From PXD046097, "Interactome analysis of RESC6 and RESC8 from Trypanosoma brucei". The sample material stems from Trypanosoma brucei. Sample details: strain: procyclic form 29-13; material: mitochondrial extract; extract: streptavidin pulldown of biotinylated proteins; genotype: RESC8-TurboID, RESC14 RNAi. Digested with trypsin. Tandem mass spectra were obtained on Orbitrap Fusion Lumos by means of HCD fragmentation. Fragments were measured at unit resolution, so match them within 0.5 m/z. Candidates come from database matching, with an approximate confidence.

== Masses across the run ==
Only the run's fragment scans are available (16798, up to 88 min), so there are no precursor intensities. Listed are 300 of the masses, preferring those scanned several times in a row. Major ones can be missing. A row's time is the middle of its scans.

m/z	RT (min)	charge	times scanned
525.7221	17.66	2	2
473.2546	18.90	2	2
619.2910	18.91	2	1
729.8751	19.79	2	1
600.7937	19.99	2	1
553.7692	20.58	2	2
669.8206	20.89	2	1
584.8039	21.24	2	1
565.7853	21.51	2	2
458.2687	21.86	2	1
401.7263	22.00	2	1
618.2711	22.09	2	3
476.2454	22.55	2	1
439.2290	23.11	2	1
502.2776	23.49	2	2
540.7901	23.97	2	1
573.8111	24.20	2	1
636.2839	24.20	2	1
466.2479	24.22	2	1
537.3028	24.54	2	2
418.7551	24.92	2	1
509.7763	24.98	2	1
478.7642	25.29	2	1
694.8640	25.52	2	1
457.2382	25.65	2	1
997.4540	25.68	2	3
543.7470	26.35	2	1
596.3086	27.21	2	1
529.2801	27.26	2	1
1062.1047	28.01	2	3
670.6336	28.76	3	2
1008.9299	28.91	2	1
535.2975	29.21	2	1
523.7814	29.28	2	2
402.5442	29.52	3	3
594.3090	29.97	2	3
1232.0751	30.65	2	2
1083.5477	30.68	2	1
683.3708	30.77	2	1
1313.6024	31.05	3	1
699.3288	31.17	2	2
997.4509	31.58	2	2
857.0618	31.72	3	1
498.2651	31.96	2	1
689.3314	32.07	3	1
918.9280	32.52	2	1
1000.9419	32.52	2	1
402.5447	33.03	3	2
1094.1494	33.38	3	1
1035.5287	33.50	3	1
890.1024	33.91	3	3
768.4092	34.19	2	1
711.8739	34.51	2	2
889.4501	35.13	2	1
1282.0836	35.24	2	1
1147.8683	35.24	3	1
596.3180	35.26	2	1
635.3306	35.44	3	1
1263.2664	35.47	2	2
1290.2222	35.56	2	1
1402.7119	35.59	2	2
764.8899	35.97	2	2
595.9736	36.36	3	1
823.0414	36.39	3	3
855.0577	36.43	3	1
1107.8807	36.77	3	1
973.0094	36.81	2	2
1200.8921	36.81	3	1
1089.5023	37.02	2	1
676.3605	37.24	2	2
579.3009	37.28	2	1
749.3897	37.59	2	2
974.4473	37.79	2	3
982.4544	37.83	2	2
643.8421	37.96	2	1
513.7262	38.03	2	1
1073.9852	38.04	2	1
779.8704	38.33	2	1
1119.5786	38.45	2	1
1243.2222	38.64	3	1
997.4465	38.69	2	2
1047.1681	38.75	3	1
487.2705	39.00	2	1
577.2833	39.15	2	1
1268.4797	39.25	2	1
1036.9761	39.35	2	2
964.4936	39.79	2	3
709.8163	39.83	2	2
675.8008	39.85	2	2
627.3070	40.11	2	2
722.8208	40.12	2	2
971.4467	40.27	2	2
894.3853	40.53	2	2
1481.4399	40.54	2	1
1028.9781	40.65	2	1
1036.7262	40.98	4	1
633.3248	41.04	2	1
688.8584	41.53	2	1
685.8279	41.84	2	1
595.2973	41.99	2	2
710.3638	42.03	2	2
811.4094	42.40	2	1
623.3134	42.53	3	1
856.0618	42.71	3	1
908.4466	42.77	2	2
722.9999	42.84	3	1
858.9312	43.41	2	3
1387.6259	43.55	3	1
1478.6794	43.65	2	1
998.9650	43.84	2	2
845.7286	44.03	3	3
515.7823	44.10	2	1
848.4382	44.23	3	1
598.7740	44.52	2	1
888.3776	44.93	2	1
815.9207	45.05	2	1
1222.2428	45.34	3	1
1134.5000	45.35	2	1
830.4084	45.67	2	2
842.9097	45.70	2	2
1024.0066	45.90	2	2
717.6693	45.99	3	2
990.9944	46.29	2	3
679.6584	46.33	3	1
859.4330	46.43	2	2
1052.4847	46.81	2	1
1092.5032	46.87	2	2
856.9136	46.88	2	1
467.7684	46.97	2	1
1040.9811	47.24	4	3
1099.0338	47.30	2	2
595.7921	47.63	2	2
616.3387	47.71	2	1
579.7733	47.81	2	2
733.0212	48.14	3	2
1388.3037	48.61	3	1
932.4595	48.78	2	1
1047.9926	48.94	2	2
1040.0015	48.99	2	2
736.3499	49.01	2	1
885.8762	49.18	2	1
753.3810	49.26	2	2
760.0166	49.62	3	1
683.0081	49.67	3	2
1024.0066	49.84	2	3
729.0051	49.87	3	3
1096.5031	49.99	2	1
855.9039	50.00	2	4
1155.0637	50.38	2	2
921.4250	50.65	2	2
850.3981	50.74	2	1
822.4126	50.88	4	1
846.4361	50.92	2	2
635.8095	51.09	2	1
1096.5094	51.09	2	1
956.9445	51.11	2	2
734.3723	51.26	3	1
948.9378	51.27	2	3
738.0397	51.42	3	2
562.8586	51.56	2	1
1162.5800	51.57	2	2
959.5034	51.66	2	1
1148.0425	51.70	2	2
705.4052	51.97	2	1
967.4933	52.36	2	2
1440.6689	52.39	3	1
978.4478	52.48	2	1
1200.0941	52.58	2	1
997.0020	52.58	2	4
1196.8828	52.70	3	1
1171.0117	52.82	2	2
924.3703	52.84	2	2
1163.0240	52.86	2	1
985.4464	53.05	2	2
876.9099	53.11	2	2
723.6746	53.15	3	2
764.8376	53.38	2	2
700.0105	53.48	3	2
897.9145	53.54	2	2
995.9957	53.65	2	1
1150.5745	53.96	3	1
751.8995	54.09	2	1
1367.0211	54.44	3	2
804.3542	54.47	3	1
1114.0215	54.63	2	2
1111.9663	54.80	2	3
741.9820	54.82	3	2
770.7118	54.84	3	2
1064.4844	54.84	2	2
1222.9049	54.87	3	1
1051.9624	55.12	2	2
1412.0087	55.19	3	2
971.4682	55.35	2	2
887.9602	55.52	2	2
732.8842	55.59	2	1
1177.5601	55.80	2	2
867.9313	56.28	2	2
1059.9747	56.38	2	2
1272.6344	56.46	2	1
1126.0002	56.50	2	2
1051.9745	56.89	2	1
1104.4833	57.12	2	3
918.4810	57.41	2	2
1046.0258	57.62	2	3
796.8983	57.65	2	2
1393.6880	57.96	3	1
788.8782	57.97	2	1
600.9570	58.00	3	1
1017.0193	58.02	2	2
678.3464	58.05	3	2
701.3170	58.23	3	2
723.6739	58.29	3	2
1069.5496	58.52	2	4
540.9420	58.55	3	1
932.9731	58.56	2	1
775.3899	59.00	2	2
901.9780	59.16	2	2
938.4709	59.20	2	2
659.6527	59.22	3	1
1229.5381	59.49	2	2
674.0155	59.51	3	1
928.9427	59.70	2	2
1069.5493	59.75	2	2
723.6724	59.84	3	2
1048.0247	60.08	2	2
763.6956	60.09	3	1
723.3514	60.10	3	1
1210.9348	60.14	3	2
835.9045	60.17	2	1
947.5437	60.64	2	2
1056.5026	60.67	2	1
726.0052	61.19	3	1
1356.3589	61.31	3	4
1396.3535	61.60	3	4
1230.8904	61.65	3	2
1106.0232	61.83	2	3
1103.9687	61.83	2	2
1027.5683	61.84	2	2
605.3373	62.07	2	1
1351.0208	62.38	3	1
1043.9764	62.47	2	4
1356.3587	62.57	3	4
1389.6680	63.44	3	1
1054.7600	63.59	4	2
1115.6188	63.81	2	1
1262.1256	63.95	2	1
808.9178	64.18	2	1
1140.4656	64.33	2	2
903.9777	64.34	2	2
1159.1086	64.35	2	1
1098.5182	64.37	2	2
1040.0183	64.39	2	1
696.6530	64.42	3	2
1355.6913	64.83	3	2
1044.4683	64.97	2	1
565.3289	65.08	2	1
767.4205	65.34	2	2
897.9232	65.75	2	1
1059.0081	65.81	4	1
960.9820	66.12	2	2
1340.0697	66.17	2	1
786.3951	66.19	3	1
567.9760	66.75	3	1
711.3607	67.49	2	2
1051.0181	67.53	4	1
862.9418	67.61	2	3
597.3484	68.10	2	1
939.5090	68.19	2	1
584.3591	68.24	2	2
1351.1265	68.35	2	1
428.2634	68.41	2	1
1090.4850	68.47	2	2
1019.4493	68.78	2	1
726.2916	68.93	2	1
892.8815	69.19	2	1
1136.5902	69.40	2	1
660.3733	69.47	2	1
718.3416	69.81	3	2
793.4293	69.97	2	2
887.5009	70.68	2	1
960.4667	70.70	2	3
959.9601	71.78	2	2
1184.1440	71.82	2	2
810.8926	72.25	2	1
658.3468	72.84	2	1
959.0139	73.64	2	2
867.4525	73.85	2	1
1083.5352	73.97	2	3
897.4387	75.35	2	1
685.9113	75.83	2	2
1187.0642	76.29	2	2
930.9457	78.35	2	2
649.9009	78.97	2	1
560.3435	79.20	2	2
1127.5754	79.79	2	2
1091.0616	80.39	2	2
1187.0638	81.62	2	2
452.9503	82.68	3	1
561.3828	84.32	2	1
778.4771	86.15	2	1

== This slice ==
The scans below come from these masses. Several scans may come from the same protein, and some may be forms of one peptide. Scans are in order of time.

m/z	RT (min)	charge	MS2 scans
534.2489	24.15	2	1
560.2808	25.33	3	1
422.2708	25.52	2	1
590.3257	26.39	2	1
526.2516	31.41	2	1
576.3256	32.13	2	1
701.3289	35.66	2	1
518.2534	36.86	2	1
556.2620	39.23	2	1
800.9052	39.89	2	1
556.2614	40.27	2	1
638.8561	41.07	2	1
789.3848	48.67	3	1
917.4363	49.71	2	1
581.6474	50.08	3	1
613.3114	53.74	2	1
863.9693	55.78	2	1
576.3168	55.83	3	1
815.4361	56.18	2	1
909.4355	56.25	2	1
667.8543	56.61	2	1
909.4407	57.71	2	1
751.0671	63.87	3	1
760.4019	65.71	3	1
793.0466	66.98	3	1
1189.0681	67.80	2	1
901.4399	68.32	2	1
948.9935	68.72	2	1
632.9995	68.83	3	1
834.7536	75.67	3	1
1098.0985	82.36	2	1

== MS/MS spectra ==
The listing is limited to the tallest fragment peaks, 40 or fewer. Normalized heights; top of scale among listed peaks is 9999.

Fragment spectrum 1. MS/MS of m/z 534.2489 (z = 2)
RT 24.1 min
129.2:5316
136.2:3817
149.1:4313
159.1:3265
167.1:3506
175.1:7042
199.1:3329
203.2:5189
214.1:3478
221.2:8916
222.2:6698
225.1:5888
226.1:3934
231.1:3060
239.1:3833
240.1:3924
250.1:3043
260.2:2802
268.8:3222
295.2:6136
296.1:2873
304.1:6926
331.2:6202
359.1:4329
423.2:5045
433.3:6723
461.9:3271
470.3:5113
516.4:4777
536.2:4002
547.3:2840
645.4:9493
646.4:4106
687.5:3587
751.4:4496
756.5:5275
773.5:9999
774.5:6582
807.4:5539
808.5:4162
Marked peaks:
- 175.1: y1
- 304.1: y2
- 433.3: y3
- 645.4: y5
- 773.5: y6
- 295.2: b2
- 423.2: b3
- 536.2: b4
- 646.4: y5 isotope
Candidates, best first:
#1 M(ox)M(ox)QIVEER, probability 99%
From: RNA-editing substrate-binding complex 8 protein HEAT repeats domain-containing protein (Tb10.6k15.0150, Q389W4)

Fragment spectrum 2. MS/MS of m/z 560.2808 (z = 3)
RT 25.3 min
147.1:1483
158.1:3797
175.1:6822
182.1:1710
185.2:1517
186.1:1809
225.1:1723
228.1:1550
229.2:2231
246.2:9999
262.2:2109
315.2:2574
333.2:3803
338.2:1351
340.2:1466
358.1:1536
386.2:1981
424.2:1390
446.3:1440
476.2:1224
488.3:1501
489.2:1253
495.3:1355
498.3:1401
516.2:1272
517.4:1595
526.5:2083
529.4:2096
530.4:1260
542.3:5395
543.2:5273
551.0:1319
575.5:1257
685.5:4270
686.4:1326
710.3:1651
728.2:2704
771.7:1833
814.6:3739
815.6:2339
Marked peaks:
- 175.1: y1
- 246.2: y2
- 529.4: y5
- 685.5: y7
- 814.6: y8
- 476.2: y9++
- 771.7: y15++
- 225.1: b2
- 158.1: y1-NH3
- 228.1: y2-H2O
- 229.2: y2-NH3
- 710.3: b7-H2O
- 424.2: b8-H2O++
- 517.4: b10-H2O++
- 728.2: b7 or y14++
- 686.4: y7 isotope
- 815.6: y8 isotope
Candidates, best first:
#1 HSGDTETHEGVIVAAR, probability 99%
From: Large ribosomal subunit protein uL29m (Tb09.160.5240, Q38EM7)

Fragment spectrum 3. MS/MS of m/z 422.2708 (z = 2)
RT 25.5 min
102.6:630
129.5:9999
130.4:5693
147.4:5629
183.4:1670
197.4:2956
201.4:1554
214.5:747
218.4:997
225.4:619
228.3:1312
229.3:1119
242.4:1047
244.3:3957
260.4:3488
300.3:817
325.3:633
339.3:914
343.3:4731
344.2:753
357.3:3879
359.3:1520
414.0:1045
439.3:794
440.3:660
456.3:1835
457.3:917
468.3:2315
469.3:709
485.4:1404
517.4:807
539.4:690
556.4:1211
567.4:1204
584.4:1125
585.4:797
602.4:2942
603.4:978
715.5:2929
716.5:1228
Marked peaks:
- 260.4: y2
- 359.3: y3
- 602.4: y5
- 715.5: y6
- 485.4: b4
- 584.4: b5
- 225.4: b2-NH3
- 339.3: b3-NH3
- 468.3: b4-NH3
- 567.4: b5-NH3
- 556.4: a5
- 469.3: b4-NH3 isotope
- 603.4: y5 isotope
- 716.5: y6 isotope
Candidates, best first:
#1 KINEVLK, probability 99%
From: RNA-editing substrate-binding complex 8 protein HEAT repeats domain-containing protein (Tb10.6k15.0150, Q389W4)

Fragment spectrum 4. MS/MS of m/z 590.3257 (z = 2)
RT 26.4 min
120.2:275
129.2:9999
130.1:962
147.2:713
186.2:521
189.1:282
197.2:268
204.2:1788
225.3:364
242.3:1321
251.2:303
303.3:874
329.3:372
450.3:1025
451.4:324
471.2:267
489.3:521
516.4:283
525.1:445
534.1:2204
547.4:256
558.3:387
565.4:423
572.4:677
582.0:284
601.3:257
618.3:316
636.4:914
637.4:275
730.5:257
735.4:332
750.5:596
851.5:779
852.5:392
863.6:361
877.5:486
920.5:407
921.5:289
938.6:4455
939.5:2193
Marked peaks:
- 147.2: y1
- 204.2: y2
- 303.3: y3
- 450.3: y4
- 565.4: y5
- 636.4: y6
- 750.5: y7
- 851.5: y8
- 938.6: y9
- 534.1: y10++
- 242.3: b2
- 329.3: b3
- 730.5: b7
- 877.5: b8
- 129.2: y1-H2O
- 186.2: y2-H2O
- 547.4: y5-H2O
- 618.3: y6-H2O
- 920.5: y9-H2O
- 225.3: b2-NH3
- 516.4: a5
- 120.2: imm. F
- 451.4: y4 isotope
- 637.4: y6 isotope
- 852.5: y8 isotope
- 939.5: y9 isotope
Candidates, best first:
#1 LKSTNADFVGK, probability 99%
From: RNA-editing substrate-binding complex 8 protein HEAT repeats domain-containing protein (Tb10.6k15.0150, Q389W4)

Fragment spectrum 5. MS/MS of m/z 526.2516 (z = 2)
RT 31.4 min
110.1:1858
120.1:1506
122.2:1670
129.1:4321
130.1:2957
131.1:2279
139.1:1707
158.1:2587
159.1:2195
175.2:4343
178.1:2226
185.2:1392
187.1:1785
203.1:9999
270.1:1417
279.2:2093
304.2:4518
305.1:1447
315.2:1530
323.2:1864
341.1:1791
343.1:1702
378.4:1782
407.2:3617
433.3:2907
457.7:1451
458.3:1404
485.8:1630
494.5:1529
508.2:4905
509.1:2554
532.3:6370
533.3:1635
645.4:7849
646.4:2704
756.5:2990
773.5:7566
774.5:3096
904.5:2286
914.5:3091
Compared with scan 1, the neutral mass is about 15.99 Da lighter. The peaks in common include scan 1's y1, y2, y3, y5 and y6. Moved by the same mass: that scan's b2 to 279.2, b3 to 407.2.
Marked peaks:
- 175.2: y1
- 304.2: y2
- 433.3: y3
- 532.3: y4
- 645.4: y5
- 323.2: y5++
- 773.5: y6
- 904.5: y7
- 279.2: b2
- 407.2: b3
- 158.1: y1-NH3
- 756.5: y6-NH3
- 378.4: y6-H2O++
- 120.1: a1
- 533.3: y4 isotope
- 646.4: y5 isotope
- 774.5: y6 isotope
Candidates, best first:
#1 M(ox)MQIVEER, probability 95%
From: RNA-editing substrate-binding complex 8 protein HEAT repeats domain-containing protein (Tb10.6k15.0150, Q389W4)

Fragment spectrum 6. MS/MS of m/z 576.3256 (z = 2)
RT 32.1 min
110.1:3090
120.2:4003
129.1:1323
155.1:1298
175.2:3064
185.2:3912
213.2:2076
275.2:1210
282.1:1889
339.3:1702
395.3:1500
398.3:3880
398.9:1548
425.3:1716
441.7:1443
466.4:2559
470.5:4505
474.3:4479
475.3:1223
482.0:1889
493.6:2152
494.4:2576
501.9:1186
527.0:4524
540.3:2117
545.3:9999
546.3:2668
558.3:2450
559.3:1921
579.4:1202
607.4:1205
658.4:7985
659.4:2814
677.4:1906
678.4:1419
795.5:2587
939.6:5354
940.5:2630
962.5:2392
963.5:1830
Marked peaks:
- 175.2: y1
- 474.3: y4
- 545.3: y5
- 658.4: y6
- 795.5: y7
- 398.3: y7++
- 939.6: y9
- 470.5: y9++
- 527.0: y10++
- 213.2: b2
- 494.4: b5
- 607.4: b6
- 339.3: b4-H2O
- 185.2: a2
- 466.4: a5
- 579.4: a6
- 110.1: imm. H
- 475.3: y4 isotope
- 546.3: y5 isotope
- 659.4: y6 isotope
- 940.5: y9 isotope
Candidates, best first:
#1 VLGSHIAPMAR, probability 99%
From: RNA-editing substrate-binding complex 8 protein HEAT repeats domain-containing protein (Tb10.6k15.0150, Q389W4)

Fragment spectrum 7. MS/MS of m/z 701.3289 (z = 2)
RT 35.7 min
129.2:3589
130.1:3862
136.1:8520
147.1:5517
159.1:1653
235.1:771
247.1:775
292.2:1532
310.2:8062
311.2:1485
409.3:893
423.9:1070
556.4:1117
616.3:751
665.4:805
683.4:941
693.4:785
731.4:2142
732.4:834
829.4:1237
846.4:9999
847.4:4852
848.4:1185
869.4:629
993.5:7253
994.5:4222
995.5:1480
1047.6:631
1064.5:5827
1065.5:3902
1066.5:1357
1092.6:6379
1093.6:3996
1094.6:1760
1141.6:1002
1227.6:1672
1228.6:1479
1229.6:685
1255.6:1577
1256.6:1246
Marked peaks:
- 147.1: y1
- 310.2: y2
- 409.3: y3
- 556.4: y4
- 616.3: b5
- 731.4: b6
- 846.4: b7
- 423.9: b7++
- 993.5: b8
- 1092.6: b9
- 1255.6: b10
- 130.1: y1-NH3
- 292.2: y2-H2O
- 829.4: b7-NH3
- 129.2: a1
- 1227.6: y10-H2O or a10
- 136.1: imm. Y
- 732.4: b6 isotope
- 847.4: b7 isotope
- 994.5: b8 isotope
- 1093.6: b9 isotope
- 1256.6: b10 isotope
Candidates, best first:
#1 RLGC(cam)EDDFVYK, probability 99%
From: RNA-editing substrate-binding complex 8 protein HEAT repeats domain-containing protein (Tb10.6k15.0150, Q389W4)

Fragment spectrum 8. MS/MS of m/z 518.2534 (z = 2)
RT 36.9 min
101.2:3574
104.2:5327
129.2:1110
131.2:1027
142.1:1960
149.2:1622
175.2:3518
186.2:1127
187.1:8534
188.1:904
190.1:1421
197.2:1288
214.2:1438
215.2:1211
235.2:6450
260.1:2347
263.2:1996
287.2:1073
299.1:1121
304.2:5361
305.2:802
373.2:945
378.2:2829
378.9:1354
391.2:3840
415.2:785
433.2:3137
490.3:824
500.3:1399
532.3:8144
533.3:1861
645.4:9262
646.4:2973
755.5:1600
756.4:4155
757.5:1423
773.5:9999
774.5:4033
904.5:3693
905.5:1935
Compared with scan 5, this peptide measures about 16.00 Da lighter. The peaks in common include scan 5's y1, y2, y3, y4, y5, y6 and y7. Moved by the same mass: scan 5's b2 to 263.2, b3 to 391.2.
Marked peaks:
- 175.2: y1
- 304.2: y2
- 433.2: y3
- 532.3: y4
- 645.4: y5
- 773.5: y6
- 904.5: y7
- 263.2: b2
- 391.2: b3
- 287.2: y2-NH3
- 415.2: y3-H2O
- 755.5: y6-H2O
- 378.2: y6-H2O++
- 373.2: b3-H2O
- 235.2: a2
- 533.3: y4 isotope
- 646.4: y5 isotope
- 774.5: y6 isotope
- 905.5: y7 isotope
Candidates, best first:
#1 MMQIVEER, probability 99%
From: RNA-editing substrate-binding complex 8 protein HEAT repeats domain-containing protein (Tb10.6k15.0150, Q389W4)

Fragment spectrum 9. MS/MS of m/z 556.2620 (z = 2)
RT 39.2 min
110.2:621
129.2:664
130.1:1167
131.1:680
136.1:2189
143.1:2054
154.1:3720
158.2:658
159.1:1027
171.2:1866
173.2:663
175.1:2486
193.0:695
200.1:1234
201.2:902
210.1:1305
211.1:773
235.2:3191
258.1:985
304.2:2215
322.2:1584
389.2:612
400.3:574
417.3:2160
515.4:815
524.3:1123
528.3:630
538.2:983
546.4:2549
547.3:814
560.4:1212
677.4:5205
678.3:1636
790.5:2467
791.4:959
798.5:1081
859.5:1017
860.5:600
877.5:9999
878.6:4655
Marked peaks:
- 175.1: y1
- 304.2: y2
- 417.3: y3
- 546.4: y4
- 677.4: y5
- 790.5: y6
- 877.5: y7
- 235.2: b2
- 322.2: b3
- 158.2: y1-NH3
- 400.3: y3-NH3
- 528.3: y4-H2O
- 859.5: y7-H2O
- 678.3: y5 isotope
- 791.4: y6 isotope
- 878.6: y7 isotope
Candidates, best first:
#1 SM(ox)SLMEIER, probability 99%
From: RNA-editing substrate-binding complex 8 protein HEAT repeats domain-containing protein (Tb10.6k15.0150, Q389W4)

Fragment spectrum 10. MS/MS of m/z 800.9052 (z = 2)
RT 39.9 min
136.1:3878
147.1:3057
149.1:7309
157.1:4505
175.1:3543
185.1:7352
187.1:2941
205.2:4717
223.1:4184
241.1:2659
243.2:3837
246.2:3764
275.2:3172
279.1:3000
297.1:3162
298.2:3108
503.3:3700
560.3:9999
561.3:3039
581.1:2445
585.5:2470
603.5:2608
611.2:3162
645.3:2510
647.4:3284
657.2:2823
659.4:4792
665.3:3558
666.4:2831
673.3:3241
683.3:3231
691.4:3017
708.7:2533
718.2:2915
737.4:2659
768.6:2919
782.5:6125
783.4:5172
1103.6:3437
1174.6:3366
Marked peaks:
- 147.1: y1
- 275.2: y3
- 503.3: y5
- 666.4: y6
- 1103.6: y10
- 1174.6: y11
- 185.1: b2
- 157.1: a2
- 136.1: imm. Y
Candidates, best first:
#1 ALLEANDAHYIDGAK, probability 99%
From: Uncharacterized protein (Tb10.70.6170, Q38C69)

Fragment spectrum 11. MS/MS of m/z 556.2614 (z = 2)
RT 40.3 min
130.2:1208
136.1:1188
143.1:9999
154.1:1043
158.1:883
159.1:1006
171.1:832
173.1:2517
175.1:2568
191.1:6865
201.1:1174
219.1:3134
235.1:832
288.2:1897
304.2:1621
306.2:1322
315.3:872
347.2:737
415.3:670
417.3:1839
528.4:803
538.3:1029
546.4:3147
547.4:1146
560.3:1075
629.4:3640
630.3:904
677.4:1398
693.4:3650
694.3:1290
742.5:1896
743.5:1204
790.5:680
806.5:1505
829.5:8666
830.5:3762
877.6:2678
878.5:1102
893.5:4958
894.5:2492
Same precursor as scan 9. A modification may sit on another residue here, which would move the fragments between the two sites. The peaks in common include that scan's y1, y2, y3 and y4.
Marked peaks:
- 175.1: y1
- 304.2: y2
- 417.3: y3
- 546.4: y4
- 693.4: y5
- 347.2: y5++
- 806.5: y6
- 893.5: y7
- 219.1: b2
- 306.2: b3
- 158.1: y1-NH3
- 528.4: y4-H2O
- 201.1: b2-H2O
- 288.2: b3-H2O
- 677.4: b6-H2O
- 790.5: b7-H2O
- 191.1: a2
- 538.3: a5
- 694.3: y5 isotope
- 894.5: y7 isotope
Candidates, best first:
#1 SMSLM(ox)EIER, probability 99%
From: RNA-editing substrate-binding complex 8 protein HEAT repeats domain-containing protein (Tb10.6k15.0150, Q389W4)

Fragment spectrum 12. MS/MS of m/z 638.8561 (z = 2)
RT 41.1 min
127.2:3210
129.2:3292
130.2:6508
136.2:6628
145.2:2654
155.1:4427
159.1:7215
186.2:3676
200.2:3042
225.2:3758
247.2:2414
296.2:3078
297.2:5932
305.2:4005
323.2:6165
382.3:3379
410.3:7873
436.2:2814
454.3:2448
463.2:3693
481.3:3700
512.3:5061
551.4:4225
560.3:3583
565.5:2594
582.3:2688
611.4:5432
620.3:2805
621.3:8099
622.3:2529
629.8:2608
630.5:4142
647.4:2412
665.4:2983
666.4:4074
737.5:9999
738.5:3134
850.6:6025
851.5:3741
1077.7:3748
Marked peaks:
- 551.4: y4
- 666.4: y5
- 737.5: y6
- 850.6: y7
- 1077.7: y9
- 200.2: b2
- 611.4: b6
- 129.2: y1-H2O
- 296.2: b3-H2O
- 297.2: b3-NH3
- 410.3: b4-NH3
- 629.8: parent-H2O++
- 738.5: y6 isotope
- 851.5: y7 isotope
Candidates, best first:
#1 QANLIADTFRK, probability 99%
From: RNA-editing substrate-binding complex 8 protein HEAT repeats domain-containing protein (Tb10.6k15.0150, Q389W4)

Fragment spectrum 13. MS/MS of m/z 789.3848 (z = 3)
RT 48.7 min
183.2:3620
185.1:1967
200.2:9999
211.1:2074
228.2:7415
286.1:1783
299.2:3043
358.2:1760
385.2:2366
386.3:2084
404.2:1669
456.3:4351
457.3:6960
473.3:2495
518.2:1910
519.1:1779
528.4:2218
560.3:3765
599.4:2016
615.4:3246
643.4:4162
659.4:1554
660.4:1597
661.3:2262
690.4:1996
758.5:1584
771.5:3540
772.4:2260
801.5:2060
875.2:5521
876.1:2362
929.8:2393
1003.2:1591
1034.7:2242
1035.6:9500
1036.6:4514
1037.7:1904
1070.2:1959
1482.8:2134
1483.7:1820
Marked peaks:
- 528.4: y4
- 643.4: y5
- 801.5: y7
- 1035.6: y9
- 518.2: y9++
- 1482.8: y13
- 929.8: y16++
- 1034.7: y18++
- 690.4: y18+++
- 1070.2: y19++
- 228.2: b2
- 299.2: b3
- 771.5: b7
- 659.4: b18+++
- 211.1: b2-NH3
- 200.2: a2
- 772.4: b7 isotope
- 1036.6: y9 isotope
- 1483.7: y13 isotope
Candidates, best first:
#1 NIAPIM(ox)DIC(cam)STVPHASDHLMK, probability 90%
From: RNA-editing substrate-binding complex 8 protein HEAT repeats domain-containing protein (Tb10.6k15.0150, Q389W4)

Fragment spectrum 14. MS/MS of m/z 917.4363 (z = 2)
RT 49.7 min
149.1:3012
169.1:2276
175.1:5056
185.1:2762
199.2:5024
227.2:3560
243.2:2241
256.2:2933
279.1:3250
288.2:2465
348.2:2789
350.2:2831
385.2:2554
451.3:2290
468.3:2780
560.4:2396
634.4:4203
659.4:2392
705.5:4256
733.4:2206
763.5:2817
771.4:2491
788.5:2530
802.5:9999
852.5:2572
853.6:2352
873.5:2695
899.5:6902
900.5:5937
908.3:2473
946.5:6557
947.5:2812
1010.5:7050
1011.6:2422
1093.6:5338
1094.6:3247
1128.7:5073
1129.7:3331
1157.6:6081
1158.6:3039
Marked peaks:
- 175.1: y1
- 288.2: y2
- 634.4: y5
- 705.5: y6
- 852.5: y7
- 1010.5: y9
- 1157.6: y10
- 227.2: b2
- 468.3: y8-H2O++
- 659.4: b6-H2O
- 199.2: a2
- 908.3: parent-H2O++
- 1011.6: y9 isotope
- 1158.6: y10 isotope
Candidates, best first:
#1 LLSDTM(ox)FGTM(ox)ASC(cam)VIR, probability 99%
From: RNA-editing substrate-binding complex 8 protein HEAT repeats domain-containing protein (Tb10.6k15.0150, Q389W4)

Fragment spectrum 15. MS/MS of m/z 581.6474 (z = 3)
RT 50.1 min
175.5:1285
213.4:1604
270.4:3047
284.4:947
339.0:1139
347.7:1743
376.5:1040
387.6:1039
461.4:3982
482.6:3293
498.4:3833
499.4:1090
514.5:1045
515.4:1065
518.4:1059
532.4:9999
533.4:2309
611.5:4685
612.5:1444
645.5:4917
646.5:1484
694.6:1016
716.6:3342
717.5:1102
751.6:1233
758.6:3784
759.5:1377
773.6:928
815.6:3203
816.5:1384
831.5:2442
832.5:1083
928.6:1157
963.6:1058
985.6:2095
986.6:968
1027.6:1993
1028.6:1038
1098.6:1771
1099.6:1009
Marked peaks:
- 461.4: y4
- 532.4: y5
- 645.5: y6
- 716.6: y7
- 831.5: y8
- 928.6: y9
- 985.6: y10
- 270.4: b2
- 498.4: b4
- 611.5: b5
- 758.6: b6
- 1027.6: b9
- 1098.6: b10
- 515.4: y5-NH3
- 514.5: b9++ or y5-H2O
- 815.6: b7 or y15++
- 499.4: b4 isotope
- 533.4: y5 isotope
- 612.5: b5 isotope
- 646.5: y6 isotope
- 717.5: y7 isotope
- 759.5: b6 isotope
- 832.5: y8 isotope
- 986.6: y10 isotope
- 1028.6: b9 isotope
- 1099.6: b10 isotope
Candidates, best first:
#1 LRLDLM(ox)GPDALANATR, probability 99%
From: RNA-editing substrate-binding complex 8 protein HEAT repeats domain-containing protein (Tb10.6k15.0150, Q389W4)

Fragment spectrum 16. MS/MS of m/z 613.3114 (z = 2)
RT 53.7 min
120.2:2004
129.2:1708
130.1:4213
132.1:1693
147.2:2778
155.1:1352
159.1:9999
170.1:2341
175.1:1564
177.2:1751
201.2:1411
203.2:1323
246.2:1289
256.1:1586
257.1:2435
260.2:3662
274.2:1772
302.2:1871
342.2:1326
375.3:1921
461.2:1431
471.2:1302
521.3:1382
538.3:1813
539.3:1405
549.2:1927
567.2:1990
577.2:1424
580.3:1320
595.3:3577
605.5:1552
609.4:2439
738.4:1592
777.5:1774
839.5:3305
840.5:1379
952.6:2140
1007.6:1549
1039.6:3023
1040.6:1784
Marked peaks:
- 147.2: y1
- 260.2: y2
- 375.3: y3
- 538.3: y4
- 609.4: y5
- 738.4: y6
- 839.5: y7
- 952.6: y8
- 1039.6: y9
- 274.2: b2
- 129.2: y1-H2O
- 130.1: y1-NH3
- 521.3: y4-NH3
- 256.1: b2-H2O
- 246.2: a2
- 840.5: y7 isotope
- 1040.6: y9 isotope
Candidates, best first:
#1 WSLTEAYDIK, probability 99%
From: 69 kDa paraflagellar rod protein (PFRA, P22225)

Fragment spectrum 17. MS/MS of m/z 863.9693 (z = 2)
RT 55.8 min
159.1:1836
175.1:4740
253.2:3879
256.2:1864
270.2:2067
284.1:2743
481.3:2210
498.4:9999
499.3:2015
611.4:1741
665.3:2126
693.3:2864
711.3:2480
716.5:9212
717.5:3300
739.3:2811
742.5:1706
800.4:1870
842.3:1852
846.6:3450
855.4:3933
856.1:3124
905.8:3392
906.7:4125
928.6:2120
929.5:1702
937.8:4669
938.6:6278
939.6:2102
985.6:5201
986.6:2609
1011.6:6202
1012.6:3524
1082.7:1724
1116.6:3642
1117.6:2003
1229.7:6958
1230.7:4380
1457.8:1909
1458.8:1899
Relative to scan 15, this peptide measures about 16.00 Da lighter. The peaks in common include scan 15's b2, b4, b5, y7, y9 and y10. Shifted by that mass: that scan's b6 to 742.5, b9 to 1011.6, b10 to 1082.7.
Marked peaks:
- 175.1: y1
- 716.5: y7
- 928.6: y9
- 985.6: y10
- 1116.6: y11
- 1229.7: y12
- 1457.8: y14
- 270.2: b2
- 498.4: b4
- 611.4: b5
- 742.5: b6
- 1011.6: b9
- 1082.7: b10
- 253.2: b2-NH3
- 481.3: b4-NH3
- 855.4: parent-H2O++
- 499.3: b4 isotope
- 717.5: y7 isotope
- 986.6: y10 isotope
- 1012.6: b9 isotope
- 1117.6: y11 isotope
- 1230.7: y12 isotope
- 1458.8: y14 isotope
Candidates, best first:
#1 LRLDLMGPDALANATR, probability 99%
From: RNA-editing substrate-binding complex 8 protein HEAT repeats domain-containing protein (Tb10.6k15.0150, Q389W4)

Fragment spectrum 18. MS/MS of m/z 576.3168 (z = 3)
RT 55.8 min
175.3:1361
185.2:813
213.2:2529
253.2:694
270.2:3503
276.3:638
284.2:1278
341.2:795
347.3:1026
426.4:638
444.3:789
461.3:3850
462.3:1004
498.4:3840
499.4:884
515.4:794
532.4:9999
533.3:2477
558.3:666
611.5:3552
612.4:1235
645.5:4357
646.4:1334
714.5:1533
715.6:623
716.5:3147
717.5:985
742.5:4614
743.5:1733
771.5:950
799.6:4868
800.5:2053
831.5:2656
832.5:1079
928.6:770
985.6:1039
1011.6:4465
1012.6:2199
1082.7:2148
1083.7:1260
Same neutral mass as scan 17, at another charge and at about the same time. The peaks in common include scan 17's b5, b6, b9, b10, y1, y7, y9 and y10.
Marked peaks:
- 175.3: y1
- 276.3: y2
- 347.3: y3
- 461.3: y4
- 532.4: y5
- 645.5: y6
- 716.5: y7
- 831.5: y8
- 928.6: y9
- 985.6: y10
- 270.2: b2
- 498.4: b4
- 611.5: b5
- 742.5: b6
- 799.6: b7
- 1011.6: b9
- 1082.7: b10
- 444.3: y4-NH3
- 515.4: y5-NH3
- 253.2: b2-NH3
- 714.5: a6
- 771.5: a7
- 462.3: y4 isotope
- 499.4: b4 isotope
- 533.3: y5 isotope
- 612.4: b5 isotope
- 646.4: y6 isotope
- 717.5: y7 isotope
- 743.5: b6 isotope
- 800.5: b7 isotope
- 832.5: y8 isotope
- 1012.6: b9 isotope
- 1083.7: b10 isotope
Candidates, best first:
#1 LRLDLMGPDALANATR, probability 99%
From: RNA-editing substrate-binding complex 8 protein HEAT repeats domain-containing protein (Tb10.6k15.0150, Q389W4)

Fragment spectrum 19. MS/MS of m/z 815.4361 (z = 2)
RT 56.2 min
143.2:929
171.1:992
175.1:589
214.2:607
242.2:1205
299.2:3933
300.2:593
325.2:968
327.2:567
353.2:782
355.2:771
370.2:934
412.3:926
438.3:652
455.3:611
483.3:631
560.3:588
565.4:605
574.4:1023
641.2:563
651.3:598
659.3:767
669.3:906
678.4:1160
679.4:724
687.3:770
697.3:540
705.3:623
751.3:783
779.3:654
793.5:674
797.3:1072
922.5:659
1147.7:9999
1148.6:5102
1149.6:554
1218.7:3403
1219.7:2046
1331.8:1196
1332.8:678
Marked peaks:
- 175.1: y1
- 565.4: y5
- 678.4: y6
- 793.5: y7
- 922.5: y8
- 1147.7: y10
- 574.4: y10++
- 1218.7: y11
- 1331.8: y12
- 171.1: b2
- 299.2: b3
- 412.3: b4
- 483.3: b5
- 143.2: a2
- 455.3: a5
- 1148.6: y10 isotope
- 1332.8: y12 isotope
Candidates, best first:
#1 GLQIAPQEDITAFAR, probability 99%
From: DNA-directed DNA polymerase (Tb07.5F10.670, Q57UM9)

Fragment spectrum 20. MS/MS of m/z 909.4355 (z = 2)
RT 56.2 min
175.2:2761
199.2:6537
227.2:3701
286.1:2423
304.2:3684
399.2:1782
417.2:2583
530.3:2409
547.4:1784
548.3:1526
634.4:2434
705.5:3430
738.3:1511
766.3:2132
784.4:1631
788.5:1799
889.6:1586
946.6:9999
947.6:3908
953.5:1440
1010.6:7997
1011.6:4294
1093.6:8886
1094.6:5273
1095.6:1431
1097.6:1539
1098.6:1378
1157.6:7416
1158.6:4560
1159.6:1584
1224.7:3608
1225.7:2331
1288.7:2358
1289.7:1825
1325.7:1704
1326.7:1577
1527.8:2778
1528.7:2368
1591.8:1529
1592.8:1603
Compared with scan 14, this peptide measures about 16.00 Da lighter. The peaks in common include scan 14's b2, y1, y5, y6, y9 and y10.
Marked peaks:
- 175.2: y1
- 547.4: y4
- 634.4: y5
- 705.5: y6
- 953.5: y8
- 1010.6: y9
- 1157.6: y10
- 1288.7: y11
- 1591.8: y14
- 227.2: b2
- 530.3: b5
- 199.2: a2
- 1011.6: y9 isotope
- 1158.6: y10 isotope
- 1289.7: y11 isotope
- 1592.8: y14 isotope
Candidates, best first:
#1 LLSDTMFGTM(ox)ASC(cam)VIR, probability 99%
From: RNA-editing substrate-binding complex 8 protein HEAT repeats domain-containing protein (Tb10.6k15.0150, Q389W4)

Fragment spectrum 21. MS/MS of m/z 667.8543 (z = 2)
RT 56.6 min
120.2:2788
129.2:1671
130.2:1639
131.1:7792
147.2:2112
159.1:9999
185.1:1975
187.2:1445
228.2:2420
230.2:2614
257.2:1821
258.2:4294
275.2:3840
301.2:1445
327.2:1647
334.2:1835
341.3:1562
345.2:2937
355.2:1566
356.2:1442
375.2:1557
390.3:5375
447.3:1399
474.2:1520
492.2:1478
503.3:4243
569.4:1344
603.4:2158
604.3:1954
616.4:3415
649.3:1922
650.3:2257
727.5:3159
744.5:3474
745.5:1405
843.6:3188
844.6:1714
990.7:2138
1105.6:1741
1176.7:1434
Marked peaks:
- 147.2: y1
- 275.2: y2
- 390.3: y3
- 503.3: y4
- 616.4: y5
- 744.5: y6
- 843.6: y7
- 990.7: y8
- 1105.6: y9
- 1176.7: y10
- 159.1: b2
- 230.2: b3
- 345.2: b4
- 492.2: b5
- 129.2: y1-H2O
- 257.2: y2-H2O
- 258.2: y2-NH3
- 727.5: y6-NH3
- 327.2: b4-H2O
- 474.2: b5-H2O
- 131.1: a2
- 120.2: imm. F
- 745.5: y6 isotope
- 844.6: y7 isotope
Candidates, best first:
#1 SAADFVQLIDQK, probability 99%
From: Uncharacterized protein (Tb11.01.8150, Q381E0)

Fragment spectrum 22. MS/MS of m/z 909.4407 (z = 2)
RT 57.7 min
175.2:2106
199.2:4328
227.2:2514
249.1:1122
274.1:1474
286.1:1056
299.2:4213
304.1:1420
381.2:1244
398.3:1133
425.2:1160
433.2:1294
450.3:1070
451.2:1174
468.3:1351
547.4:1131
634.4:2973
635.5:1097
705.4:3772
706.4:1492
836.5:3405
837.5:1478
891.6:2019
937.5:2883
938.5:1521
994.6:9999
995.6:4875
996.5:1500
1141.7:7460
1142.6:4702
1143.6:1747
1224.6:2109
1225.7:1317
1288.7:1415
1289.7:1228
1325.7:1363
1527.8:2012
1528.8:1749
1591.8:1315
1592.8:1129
The same precursor as scan 20. A modification may sit on another residue here, which would move the fragments between the two sites. Shared peaks include scan 20's b2, y1, y4, y5, y6, y11 and y14.
Marked peaks:
- 175.2: y1
- 547.4: y4
- 634.4: y5
- 705.4: y6
- 836.5: y7
- 937.5: y8
- 994.6: y9
- 1141.7: y10
- 1288.7: y11
- 1591.8: y14
- 227.2: b2
- 199.2: a2
- 286.1: a3
- 635.5: y5 isotope
- 706.4: y6 isotope
- 837.5: y7 isotope
- 938.5: y8 isotope
- 995.6: y9 isotope
- 1142.6: y10 isotope
- 1289.7: y11 isotope
- 1592.8: y14 isotope
Candidates, best first:
#1 LLSDTM(ox)FGTMASC(cam)VIR, probability 99%
From: RNA-editing substrate-binding complex 8 protein HEAT repeats domain-containing protein (Tb10.6k15.0150, Q389W4)

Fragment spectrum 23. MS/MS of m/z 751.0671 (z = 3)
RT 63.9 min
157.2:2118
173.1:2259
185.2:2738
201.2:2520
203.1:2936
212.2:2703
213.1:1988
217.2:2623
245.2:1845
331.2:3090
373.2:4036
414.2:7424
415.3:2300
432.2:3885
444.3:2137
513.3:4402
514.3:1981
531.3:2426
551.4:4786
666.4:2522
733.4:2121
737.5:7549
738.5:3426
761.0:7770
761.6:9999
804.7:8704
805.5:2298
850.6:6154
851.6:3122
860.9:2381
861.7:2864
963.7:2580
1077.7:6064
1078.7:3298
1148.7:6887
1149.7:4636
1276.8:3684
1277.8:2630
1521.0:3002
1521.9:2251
Against scan 12, the neutral mass is about 974.48 Da heavier. Recurring here: scan 12's y4, y5, y6, y7 and y9.
Marked peaks:
- 551.4: y4
- 666.4: y5
- 737.5: y6
- 850.6: y7
- 963.7: y8
- 1077.7: y9
- 1148.7: y10
- 1276.8: y11
- 1521.0: y13
- 761.0: y13++
- 804.7: y14++
- 860.9: y15++
- 203.1: b2
- 331.2: b3
- 432.2: b4
- 531.3: b5
- 185.2: b2-H2O
- 414.2: b4-H2O
- 513.3: b5-H2O
- 738.5: y6 isotope
- 851.6: y7 isotope
- 1078.7: y9 isotope
- 1149.7: y10 isotope
- 1277.8: y11 isotope
- 1521.9: y13 isotope
Candidates, best first:
#1 SDQTVISPFQANLIADTFRK, probability 99%
From: RNA-editing substrate-binding complex 8 protein HEAT repeats domain-containing protein (Tb10.6k15.0150, Q389W4)

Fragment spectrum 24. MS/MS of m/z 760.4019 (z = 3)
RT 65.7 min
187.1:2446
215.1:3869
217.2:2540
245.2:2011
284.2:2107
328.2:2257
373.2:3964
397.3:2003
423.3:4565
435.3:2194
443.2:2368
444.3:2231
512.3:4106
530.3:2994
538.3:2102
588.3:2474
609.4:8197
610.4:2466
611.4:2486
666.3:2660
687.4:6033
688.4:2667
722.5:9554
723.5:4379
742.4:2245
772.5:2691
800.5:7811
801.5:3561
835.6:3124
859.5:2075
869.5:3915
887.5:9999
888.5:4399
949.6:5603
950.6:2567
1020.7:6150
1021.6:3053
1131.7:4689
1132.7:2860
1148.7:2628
Marked peaks:
- 423.3: y3
- 538.3: y4
- 609.4: y5
- 722.5: y6
- 835.6: y7
- 949.6: y8
- 1020.7: y9
- 1148.7: y10
- 588.3: b5
- 687.4: b6
- 800.5: b7
- 887.5: b8
- 1131.7: b10
- 666.3: b12++
- 869.5: b8-H2O
- 772.5: a7
- 859.5: a8
- 610.4: y5 isotope
- 688.4: b6 isotope
- 723.5: y6 isotope
- 801.5: b7 isotope
- 888.5: b8 isotope
- 950.6: y8 isotope
- 1021.6: y9 isotope
- 1132.7: b10 isotope
Candidates, best first:
#1 RSDQTVISPFQANLIADTFR, probability 99%
From: RNA-editing substrate-binding complex 8 protein HEAT repeats domain-containing protein (Tb10.6k15.0150, Q389W4)

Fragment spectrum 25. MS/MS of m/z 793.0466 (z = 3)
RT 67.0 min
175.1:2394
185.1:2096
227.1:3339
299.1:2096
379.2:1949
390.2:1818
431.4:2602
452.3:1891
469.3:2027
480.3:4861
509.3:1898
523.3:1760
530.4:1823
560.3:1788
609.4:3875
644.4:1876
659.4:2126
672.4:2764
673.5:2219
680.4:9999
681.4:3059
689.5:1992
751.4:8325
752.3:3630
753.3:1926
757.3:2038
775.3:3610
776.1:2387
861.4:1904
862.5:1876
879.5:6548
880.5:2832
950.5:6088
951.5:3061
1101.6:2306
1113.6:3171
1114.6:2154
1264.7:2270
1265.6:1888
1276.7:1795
Marked peaks:
- 175.1: y1
- 379.2: y3
- 480.3: y4
- 609.4: y5
- 680.4: y6
- 751.4: y7
- 879.5: y8
- 950.5: y9
- 1113.6: y10
- 1276.7: y11
- 469.3: b5
- 689.5: b7
- 1101.6: b11
- 1264.7: b12
- 861.4: y8-H2O
- 452.3: b5-NH3
- 509.3: b6-NH3
- 672.4: b7-NH3
- 681.4: y6 isotope
- 752.3: y7 isotope
- 880.5: y8 isotope
- 951.5: y9 isotope
- 1114.6: y10 isotope
- 1265.6: b12 isotope
Candidates, best first:
#1 GLANLGYADPEYYAQAAETGFR, probability 99%
From: RNA-editing substrate-binding complex 8 protein HEAT repeats domain-containing protein (Tb10.6k15.0150, Q389W4)

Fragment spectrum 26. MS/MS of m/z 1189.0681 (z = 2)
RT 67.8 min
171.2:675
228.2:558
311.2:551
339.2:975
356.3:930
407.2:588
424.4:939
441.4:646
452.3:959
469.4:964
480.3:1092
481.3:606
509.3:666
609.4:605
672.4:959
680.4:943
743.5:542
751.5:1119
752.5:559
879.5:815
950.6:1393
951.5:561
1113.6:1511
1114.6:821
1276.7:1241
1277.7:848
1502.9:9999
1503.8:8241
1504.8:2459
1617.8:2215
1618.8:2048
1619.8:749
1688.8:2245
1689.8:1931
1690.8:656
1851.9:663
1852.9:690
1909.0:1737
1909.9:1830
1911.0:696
The same neutral mass as scan 25, in a different charge state. Recurring here: scan 25's y4, y5, y6, y7, y8, y9, y10 and y11.
Marked peaks:
- 480.3: y4
- 609.4: y5
- 680.4: y6
- 751.5: y7
- 879.5: y8
- 950.6: y9
- 1113.6: y10
- 1276.7: y11
- 1502.9: y13
- 1617.8: y14
- 1688.8: y15
- 1851.9: y16
- 1909.0: y17
- 171.2: b2
- 356.3: b4
- 469.4: b5
- 339.2: b4-NH3
- 452.3: b5-NH3
- 509.3: b6-NH3
- 672.4: b7-NH3
- 743.5: b8-NH3
- 441.4: a5
- 752.5: y7 isotope
- 951.5: y9 isotope
- 1114.6: y10 isotope
- 1277.7: y11 isotope
- 1503.8: y13 isotope
- 1618.8: y14 isotope
- 1689.8: y15 isotope
- 1852.9: y16 isotope
- 1909.9: y17 isotope
Candidates, best first:
#1 GLANLGYADPEYYAQAAETGFR, probability 99%
From: RNA-editing substrate-binding complex 8 protein HEAT repeats domain-containing protein (Tb10.6k15.0150, Q389W4)

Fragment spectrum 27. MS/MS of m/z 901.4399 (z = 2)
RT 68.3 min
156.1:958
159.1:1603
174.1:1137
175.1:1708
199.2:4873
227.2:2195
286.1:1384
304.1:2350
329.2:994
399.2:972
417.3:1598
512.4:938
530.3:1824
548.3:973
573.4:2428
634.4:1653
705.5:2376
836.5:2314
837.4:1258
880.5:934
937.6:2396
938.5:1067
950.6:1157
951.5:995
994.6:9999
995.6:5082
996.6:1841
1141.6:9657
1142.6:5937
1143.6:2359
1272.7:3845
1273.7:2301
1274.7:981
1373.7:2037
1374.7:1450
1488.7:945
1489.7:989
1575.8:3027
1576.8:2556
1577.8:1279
Against scan 20, this peptide measures about 15.99 Da lighter. Shared peaks include that scan's b2, b5, y1, y5 and y6. Shifted by that mass: that scan's y8 to 937.6, y9 to 994.6, y10 to 1141.6, y11 to 1272.7, y14 to 1575.8.
Marked peaks:
- 175.1: y1
- 634.4: y5
- 705.5: y6
- 836.5: y7
- 937.6: y8
- 994.6: y9
- 1141.6: y10
- 1272.7: y11
- 1373.7: y12
- 1488.7: y13
- 1575.8: y14
- 227.2: b2
- 530.3: b5
- 512.4: b5-H2O
- 199.2: a2
- 837.4: y7 isotope
- 938.5: y8 isotope
- 995.6: y9 isotope
- 1142.6: y10 isotope
- 1273.7: y11 isotope
- 1374.7: y12 isotope
- 1489.7: y13 isotope
- 1576.8: y14 isotope
Candidates, best first:
#1 LLSDTMFGTMASC(cam)VIR, probability 99%
From: RNA-editing substrate-binding complex 8 protein HEAT repeats domain-containing protein (Tb10.6k15.0150, Q389W4)

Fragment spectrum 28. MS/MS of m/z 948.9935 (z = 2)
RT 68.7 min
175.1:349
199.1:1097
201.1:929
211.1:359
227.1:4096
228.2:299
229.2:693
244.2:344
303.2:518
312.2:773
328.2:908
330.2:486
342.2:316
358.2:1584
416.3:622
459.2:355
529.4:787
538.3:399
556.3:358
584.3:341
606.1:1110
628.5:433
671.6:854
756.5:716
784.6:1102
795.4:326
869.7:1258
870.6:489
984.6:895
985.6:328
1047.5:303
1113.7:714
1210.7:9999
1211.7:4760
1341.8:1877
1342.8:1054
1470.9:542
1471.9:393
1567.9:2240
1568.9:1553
Marked peaks:
- 175.1: y1
- 303.2: y2
- 416.3: y3
- 529.4: y4
- 628.5: y5
- 756.5: y6
- 869.7: y7
- 984.6: y8
- 1113.7: y9
- 1210.7: y10
- 606.1: y10++
- 1341.8: y11
- 671.6: y11++
- 1470.9: y12
- 1567.9: y13
- 784.6: y13++
- 229.2: b2
- 330.2: b3
- 556.3: b5
- 211.1: b2-H2O
- 312.2: b3-H2O
- 538.3: b5-H2O
- 201.1: a2
- 870.6: y7 isotope
- 985.6: y8 isotope
- 1211.7: y10 isotope
- 1342.8: y11 isotope
- 1471.9: y12 isotope
- 1568.9: y13 isotope
Candidates, best first:
#1 EVTPEMPEDLQVLLQR, probability 99%
From: RNA-editing substrate-binding complex 8 protein HEAT repeats domain-containing protein (Tb10.6k15.0150, Q389W4)

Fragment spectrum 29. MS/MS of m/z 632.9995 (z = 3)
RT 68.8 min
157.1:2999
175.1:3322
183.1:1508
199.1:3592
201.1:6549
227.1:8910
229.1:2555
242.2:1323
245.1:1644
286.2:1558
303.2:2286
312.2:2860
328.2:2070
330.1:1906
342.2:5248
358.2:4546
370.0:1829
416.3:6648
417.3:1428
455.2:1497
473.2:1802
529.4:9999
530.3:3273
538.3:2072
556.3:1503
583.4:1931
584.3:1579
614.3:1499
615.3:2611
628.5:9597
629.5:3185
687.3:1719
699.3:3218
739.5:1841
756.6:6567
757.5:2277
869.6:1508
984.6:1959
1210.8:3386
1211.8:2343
Same neutral mass as scan 28, at another charge and at about the same time. The peaks in common include that scan's y2, y3, y4, y5, y6, y7, y8 and y10.
Marked peaks:
- 175.1: y1
- 303.2: y2
- 416.3: y3
- 529.4: y4
- 628.5: y5
- 756.6: y6
- 869.6: y7
- 984.6: y8
- 1210.8: y10
- 229.1: b2
- 330.1: b3
- 556.3: b5
- 687.3: b6
- 157.1: y1-H2O
- 286.2: y2-NH3
- 739.5: y6-NH3
- 312.2: b3-H2O
- 538.3: b5-H2O
- 201.1: a2
- 417.3: y3 isotope
- 530.3: y4 isotope
- 629.5: y5 isotope
- 757.5: y6 isotope
- 1211.8: y10 isotope
Candidates, best first:
#1 EVTPEMPEDLQVLLQR, probability 99%
From: RNA-editing substrate-binding complex 8 protein HEAT repeats domain-containing protein (Tb10.6k15.0150, Q389W4)

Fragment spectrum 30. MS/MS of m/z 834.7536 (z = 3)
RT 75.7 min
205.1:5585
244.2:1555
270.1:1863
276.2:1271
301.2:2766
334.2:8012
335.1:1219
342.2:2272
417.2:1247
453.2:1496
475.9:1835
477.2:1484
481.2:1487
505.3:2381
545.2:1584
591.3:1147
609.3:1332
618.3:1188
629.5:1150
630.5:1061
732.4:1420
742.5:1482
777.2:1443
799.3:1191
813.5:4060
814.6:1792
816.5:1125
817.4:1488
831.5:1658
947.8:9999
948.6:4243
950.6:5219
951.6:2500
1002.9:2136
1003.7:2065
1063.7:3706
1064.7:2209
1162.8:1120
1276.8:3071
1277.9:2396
Marked peaks:
- 244.2: y2
- 301.2: y3
- 629.5: y6
- 742.5: y7
- 813.5: y8
- 950.6: y9
- 1063.7: y10
- 1162.8: y11
- 1276.8: y12
- 947.8: y17++
- 205.1: b2
- 334.2: b3
- 481.2: b4
- 609.3: b5
- 591.3: b5-H2O
- 817.4: b7-H2O
- 453.2: a4
- 475.9: y9++ or b8++
- 777.2: y14++ or b13++
- 814.6: y8 isotope
- 951.6: y9 isotope
- 1064.7: y10 isotope
- 1277.9: y12 isotope
Candidates, best first:
#1 M(ox)GEFQPEDYINVLHALNTLGPK, probability 99%
From: RNA-editing substrate-binding complex 8 protein HEAT repeats domain-containing protein (Tb10.6k15.0150, Q389W4)

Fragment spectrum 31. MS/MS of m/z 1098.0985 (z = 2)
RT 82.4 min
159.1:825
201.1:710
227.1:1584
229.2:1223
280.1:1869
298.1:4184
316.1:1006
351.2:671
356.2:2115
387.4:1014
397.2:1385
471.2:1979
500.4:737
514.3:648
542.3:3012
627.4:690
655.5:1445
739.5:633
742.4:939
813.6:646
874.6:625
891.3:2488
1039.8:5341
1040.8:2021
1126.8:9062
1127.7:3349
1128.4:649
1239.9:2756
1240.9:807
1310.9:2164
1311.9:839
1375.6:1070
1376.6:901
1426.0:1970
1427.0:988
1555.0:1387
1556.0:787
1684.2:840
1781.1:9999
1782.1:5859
Marked peaks:
- 387.4: y3
- 500.4: y4
- 813.6: y7
- 1039.8: y9
- 1126.8: y10
- 1239.9: y11
- 1310.9: y12
- 1426.0: y13
- 1555.0: y14
- 1684.2: y15
- 1781.1: y16
- 891.3: y16++
- 229.2: b2
- 316.1: b3
- 298.1: b3-H2O
- 397.2: b4-H2O
- 201.1: a2
- 742.4: a7
- 1040.8: y9 isotope
- 1127.7: y10 isotope
- 1240.9: y11 isotope
- 1311.9: y12 isotope
- 1427.0: y13 isotope
- 1556.0: y14 isotope
- 1782.1: y16 isotope
Candidates, best first:
#1 EVSVPEEDAISPESLILVLR, probability 99%
From: RNA-editing substrate-binding complex 8 protein HEAT repeats domain-containing protein (Tb10.6k15.0150, Q389W4)

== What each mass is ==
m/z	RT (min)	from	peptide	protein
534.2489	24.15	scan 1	M(ox)M(ox)QIVEER	RNA-editing substrate-binding complex 8 protein HEAT repeats domain-containing protein (Q389W4)
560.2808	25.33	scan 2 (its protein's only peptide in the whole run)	HSGDTETHEGVIVAAR	Large ribosomal subunit protein uL29m (Q38EM7) (rests on one peptide)
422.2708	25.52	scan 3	KINEVLK	RNA-editing substrate-binding complex 8 protein HEAT repeats domain-containing protein (Q389W4)
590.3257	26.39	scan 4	LKSTNADFVGK	RNA-editing substrate-binding complex 8 protein HEAT repeats domain-containing protein (Q389W4)
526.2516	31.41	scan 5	M(ox)MQIVEER	RNA-editing substrate-binding complex 8 protein HEAT repeats domain-containing protein (Q389W4)
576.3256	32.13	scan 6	VLGSHIAPMAR	RNA-editing substrate-binding complex 8 protein HEAT repeats domain-containing protein (Q389W4)
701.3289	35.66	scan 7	RLGC(cam)EDDFVYK	RNA-editing substrate-binding complex 8 protein HEAT repeats domain-containing protein (Q389W4)
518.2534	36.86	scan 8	MMQIVEER	RNA-editing substrate-binding complex 8 protein HEAT repeats domain-containing protein (Q389W4)
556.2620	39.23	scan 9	SM(ox)SLMEIER	RNA-editing substrate-binding complex 8 protein HEAT repeats domain-containing protein (Q389W4)
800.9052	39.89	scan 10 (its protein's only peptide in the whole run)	ALLEANDAHYIDGAK	Uncharacterized protein (Q38C69) (rests on one peptide)
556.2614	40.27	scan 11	SMSLM(ox)EIER	RNA-editing substrate-binding complex 8 protein HEAT repeats domain-containing protein (Q389W4)
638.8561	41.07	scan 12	QANLIADTFRK	RNA-editing substrate-binding complex 8 protein HEAT repeats domain-containing protein (Q389W4)
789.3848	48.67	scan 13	NIAPIM(ox)DIC(cam)STVPHASDHLMK	RNA-editing substrate-binding complex 8 protein HEAT repeats domain-containing protein (Q389W4)
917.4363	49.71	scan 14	LLSDTM(ox)FGTM(ox)ASC(cam)VIR	RNA-editing substrate-binding complex 8 protein HEAT repeats domain-containing protein (Q389W4)
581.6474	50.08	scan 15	LRLDLM(ox)GPDALANATR	RNA-editing substrate-binding complex 8 protein HEAT repeats domain-containing protein (Q389W4)
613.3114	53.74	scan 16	WSLTEAYDIK	PFRA
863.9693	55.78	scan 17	LRLDLMGPDALANATR	RNA-editing substrate-binding complex 8 protein HEAT repeats domain-containing protein (Q389W4)
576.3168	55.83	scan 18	LRLDLMGPDALANATR	RNA-editing substrate-binding complex 8 protein HEAT repeats domain-containing protein (Q389W4)
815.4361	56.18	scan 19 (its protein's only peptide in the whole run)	GLQIAPQEDITAFAR	Tb07.5F10.670 (rests on one peptide)
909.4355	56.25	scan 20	LLSDTMFGTM(ox)ASC(cam)VIR	RNA-editing substrate-binding complex 8 protein HEAT repeats domain-containing protein (Q389W4)
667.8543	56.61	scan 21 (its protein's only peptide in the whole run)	SAADFVQLIDQK	Uncharacterized protein (Q381E0) (rests on one peptide)
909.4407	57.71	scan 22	LLSDTM(ox)FGTMASC(cam)VIR	RNA-editing substrate-binding complex 8 protein HEAT repeats domain-containing protein (Q389W4)
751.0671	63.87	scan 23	SDQTVISPFQANLIADTFRK	RNA-editing substrate-binding complex 8 protein HEAT repeats domain-containing protein (Q389W4)
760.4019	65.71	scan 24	RSDQTVISPFQANLIADTFR	RNA-editing substrate-binding complex 8 protein HEAT repeats domain-containing protein (Q389W4)
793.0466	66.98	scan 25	GLANLGYADPEYYAQAAETGFR	RNA-editing substrate-binding complex 8 protein HEAT repeats domain-containing protein (Q389W4)
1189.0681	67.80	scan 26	GLANLGYADPEYYAQAAETGFR	RNA-editing substrate-binding complex 8 protein HEAT repeats domain-containing protein (Q389W4)
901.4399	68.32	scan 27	LLSDTMFGTMASC(cam)VIR	RNA-editing substrate-binding complex 8 protein HEAT repeats domain-containing protein (Q389W4)
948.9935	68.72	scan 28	EVTPEMPEDLQVLLQR	RNA-editing substrate-binding complex 8 protein HEAT repeats domain-containing protein (Q389W4)
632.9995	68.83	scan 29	EVTPEMPEDLQVLLQR	RNA-editing substrate-binding complex 8 protein HEAT repeats domain-containing protein (Q389W4)
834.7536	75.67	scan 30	M(ox)GEFQPEDYINVLHALNTLGPK	RNA-editing substrate-binding complex 8 protein HEAT repeats domain-containing protein (Q389W4)
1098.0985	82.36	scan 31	EVSVPEEDAISPESLILVLR	RNA-editing substrate-binding complex 8 protein HEAT repeats domain-containing protein (Q389W4)

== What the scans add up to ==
- Scans 1, 3, 4, 5, 6, 7, 8, 9, 11, 12, 13, 14, 15, 17, 18, 20, 22, 23, 24, 25, 26, 27, 28, 29, 30 and 31: 16 peptides of RNA-editing substrate-binding complex 8 protein HEAT repeats domain-containing protein (Tb10.6k15.0150, Q389W4). These scans cover residues 74-94, 103-122, 134-140, 164-174, 212-241, 314-329, 338-358, 404-441, 470-489, 496-506 and 518-533 of its 545 residues.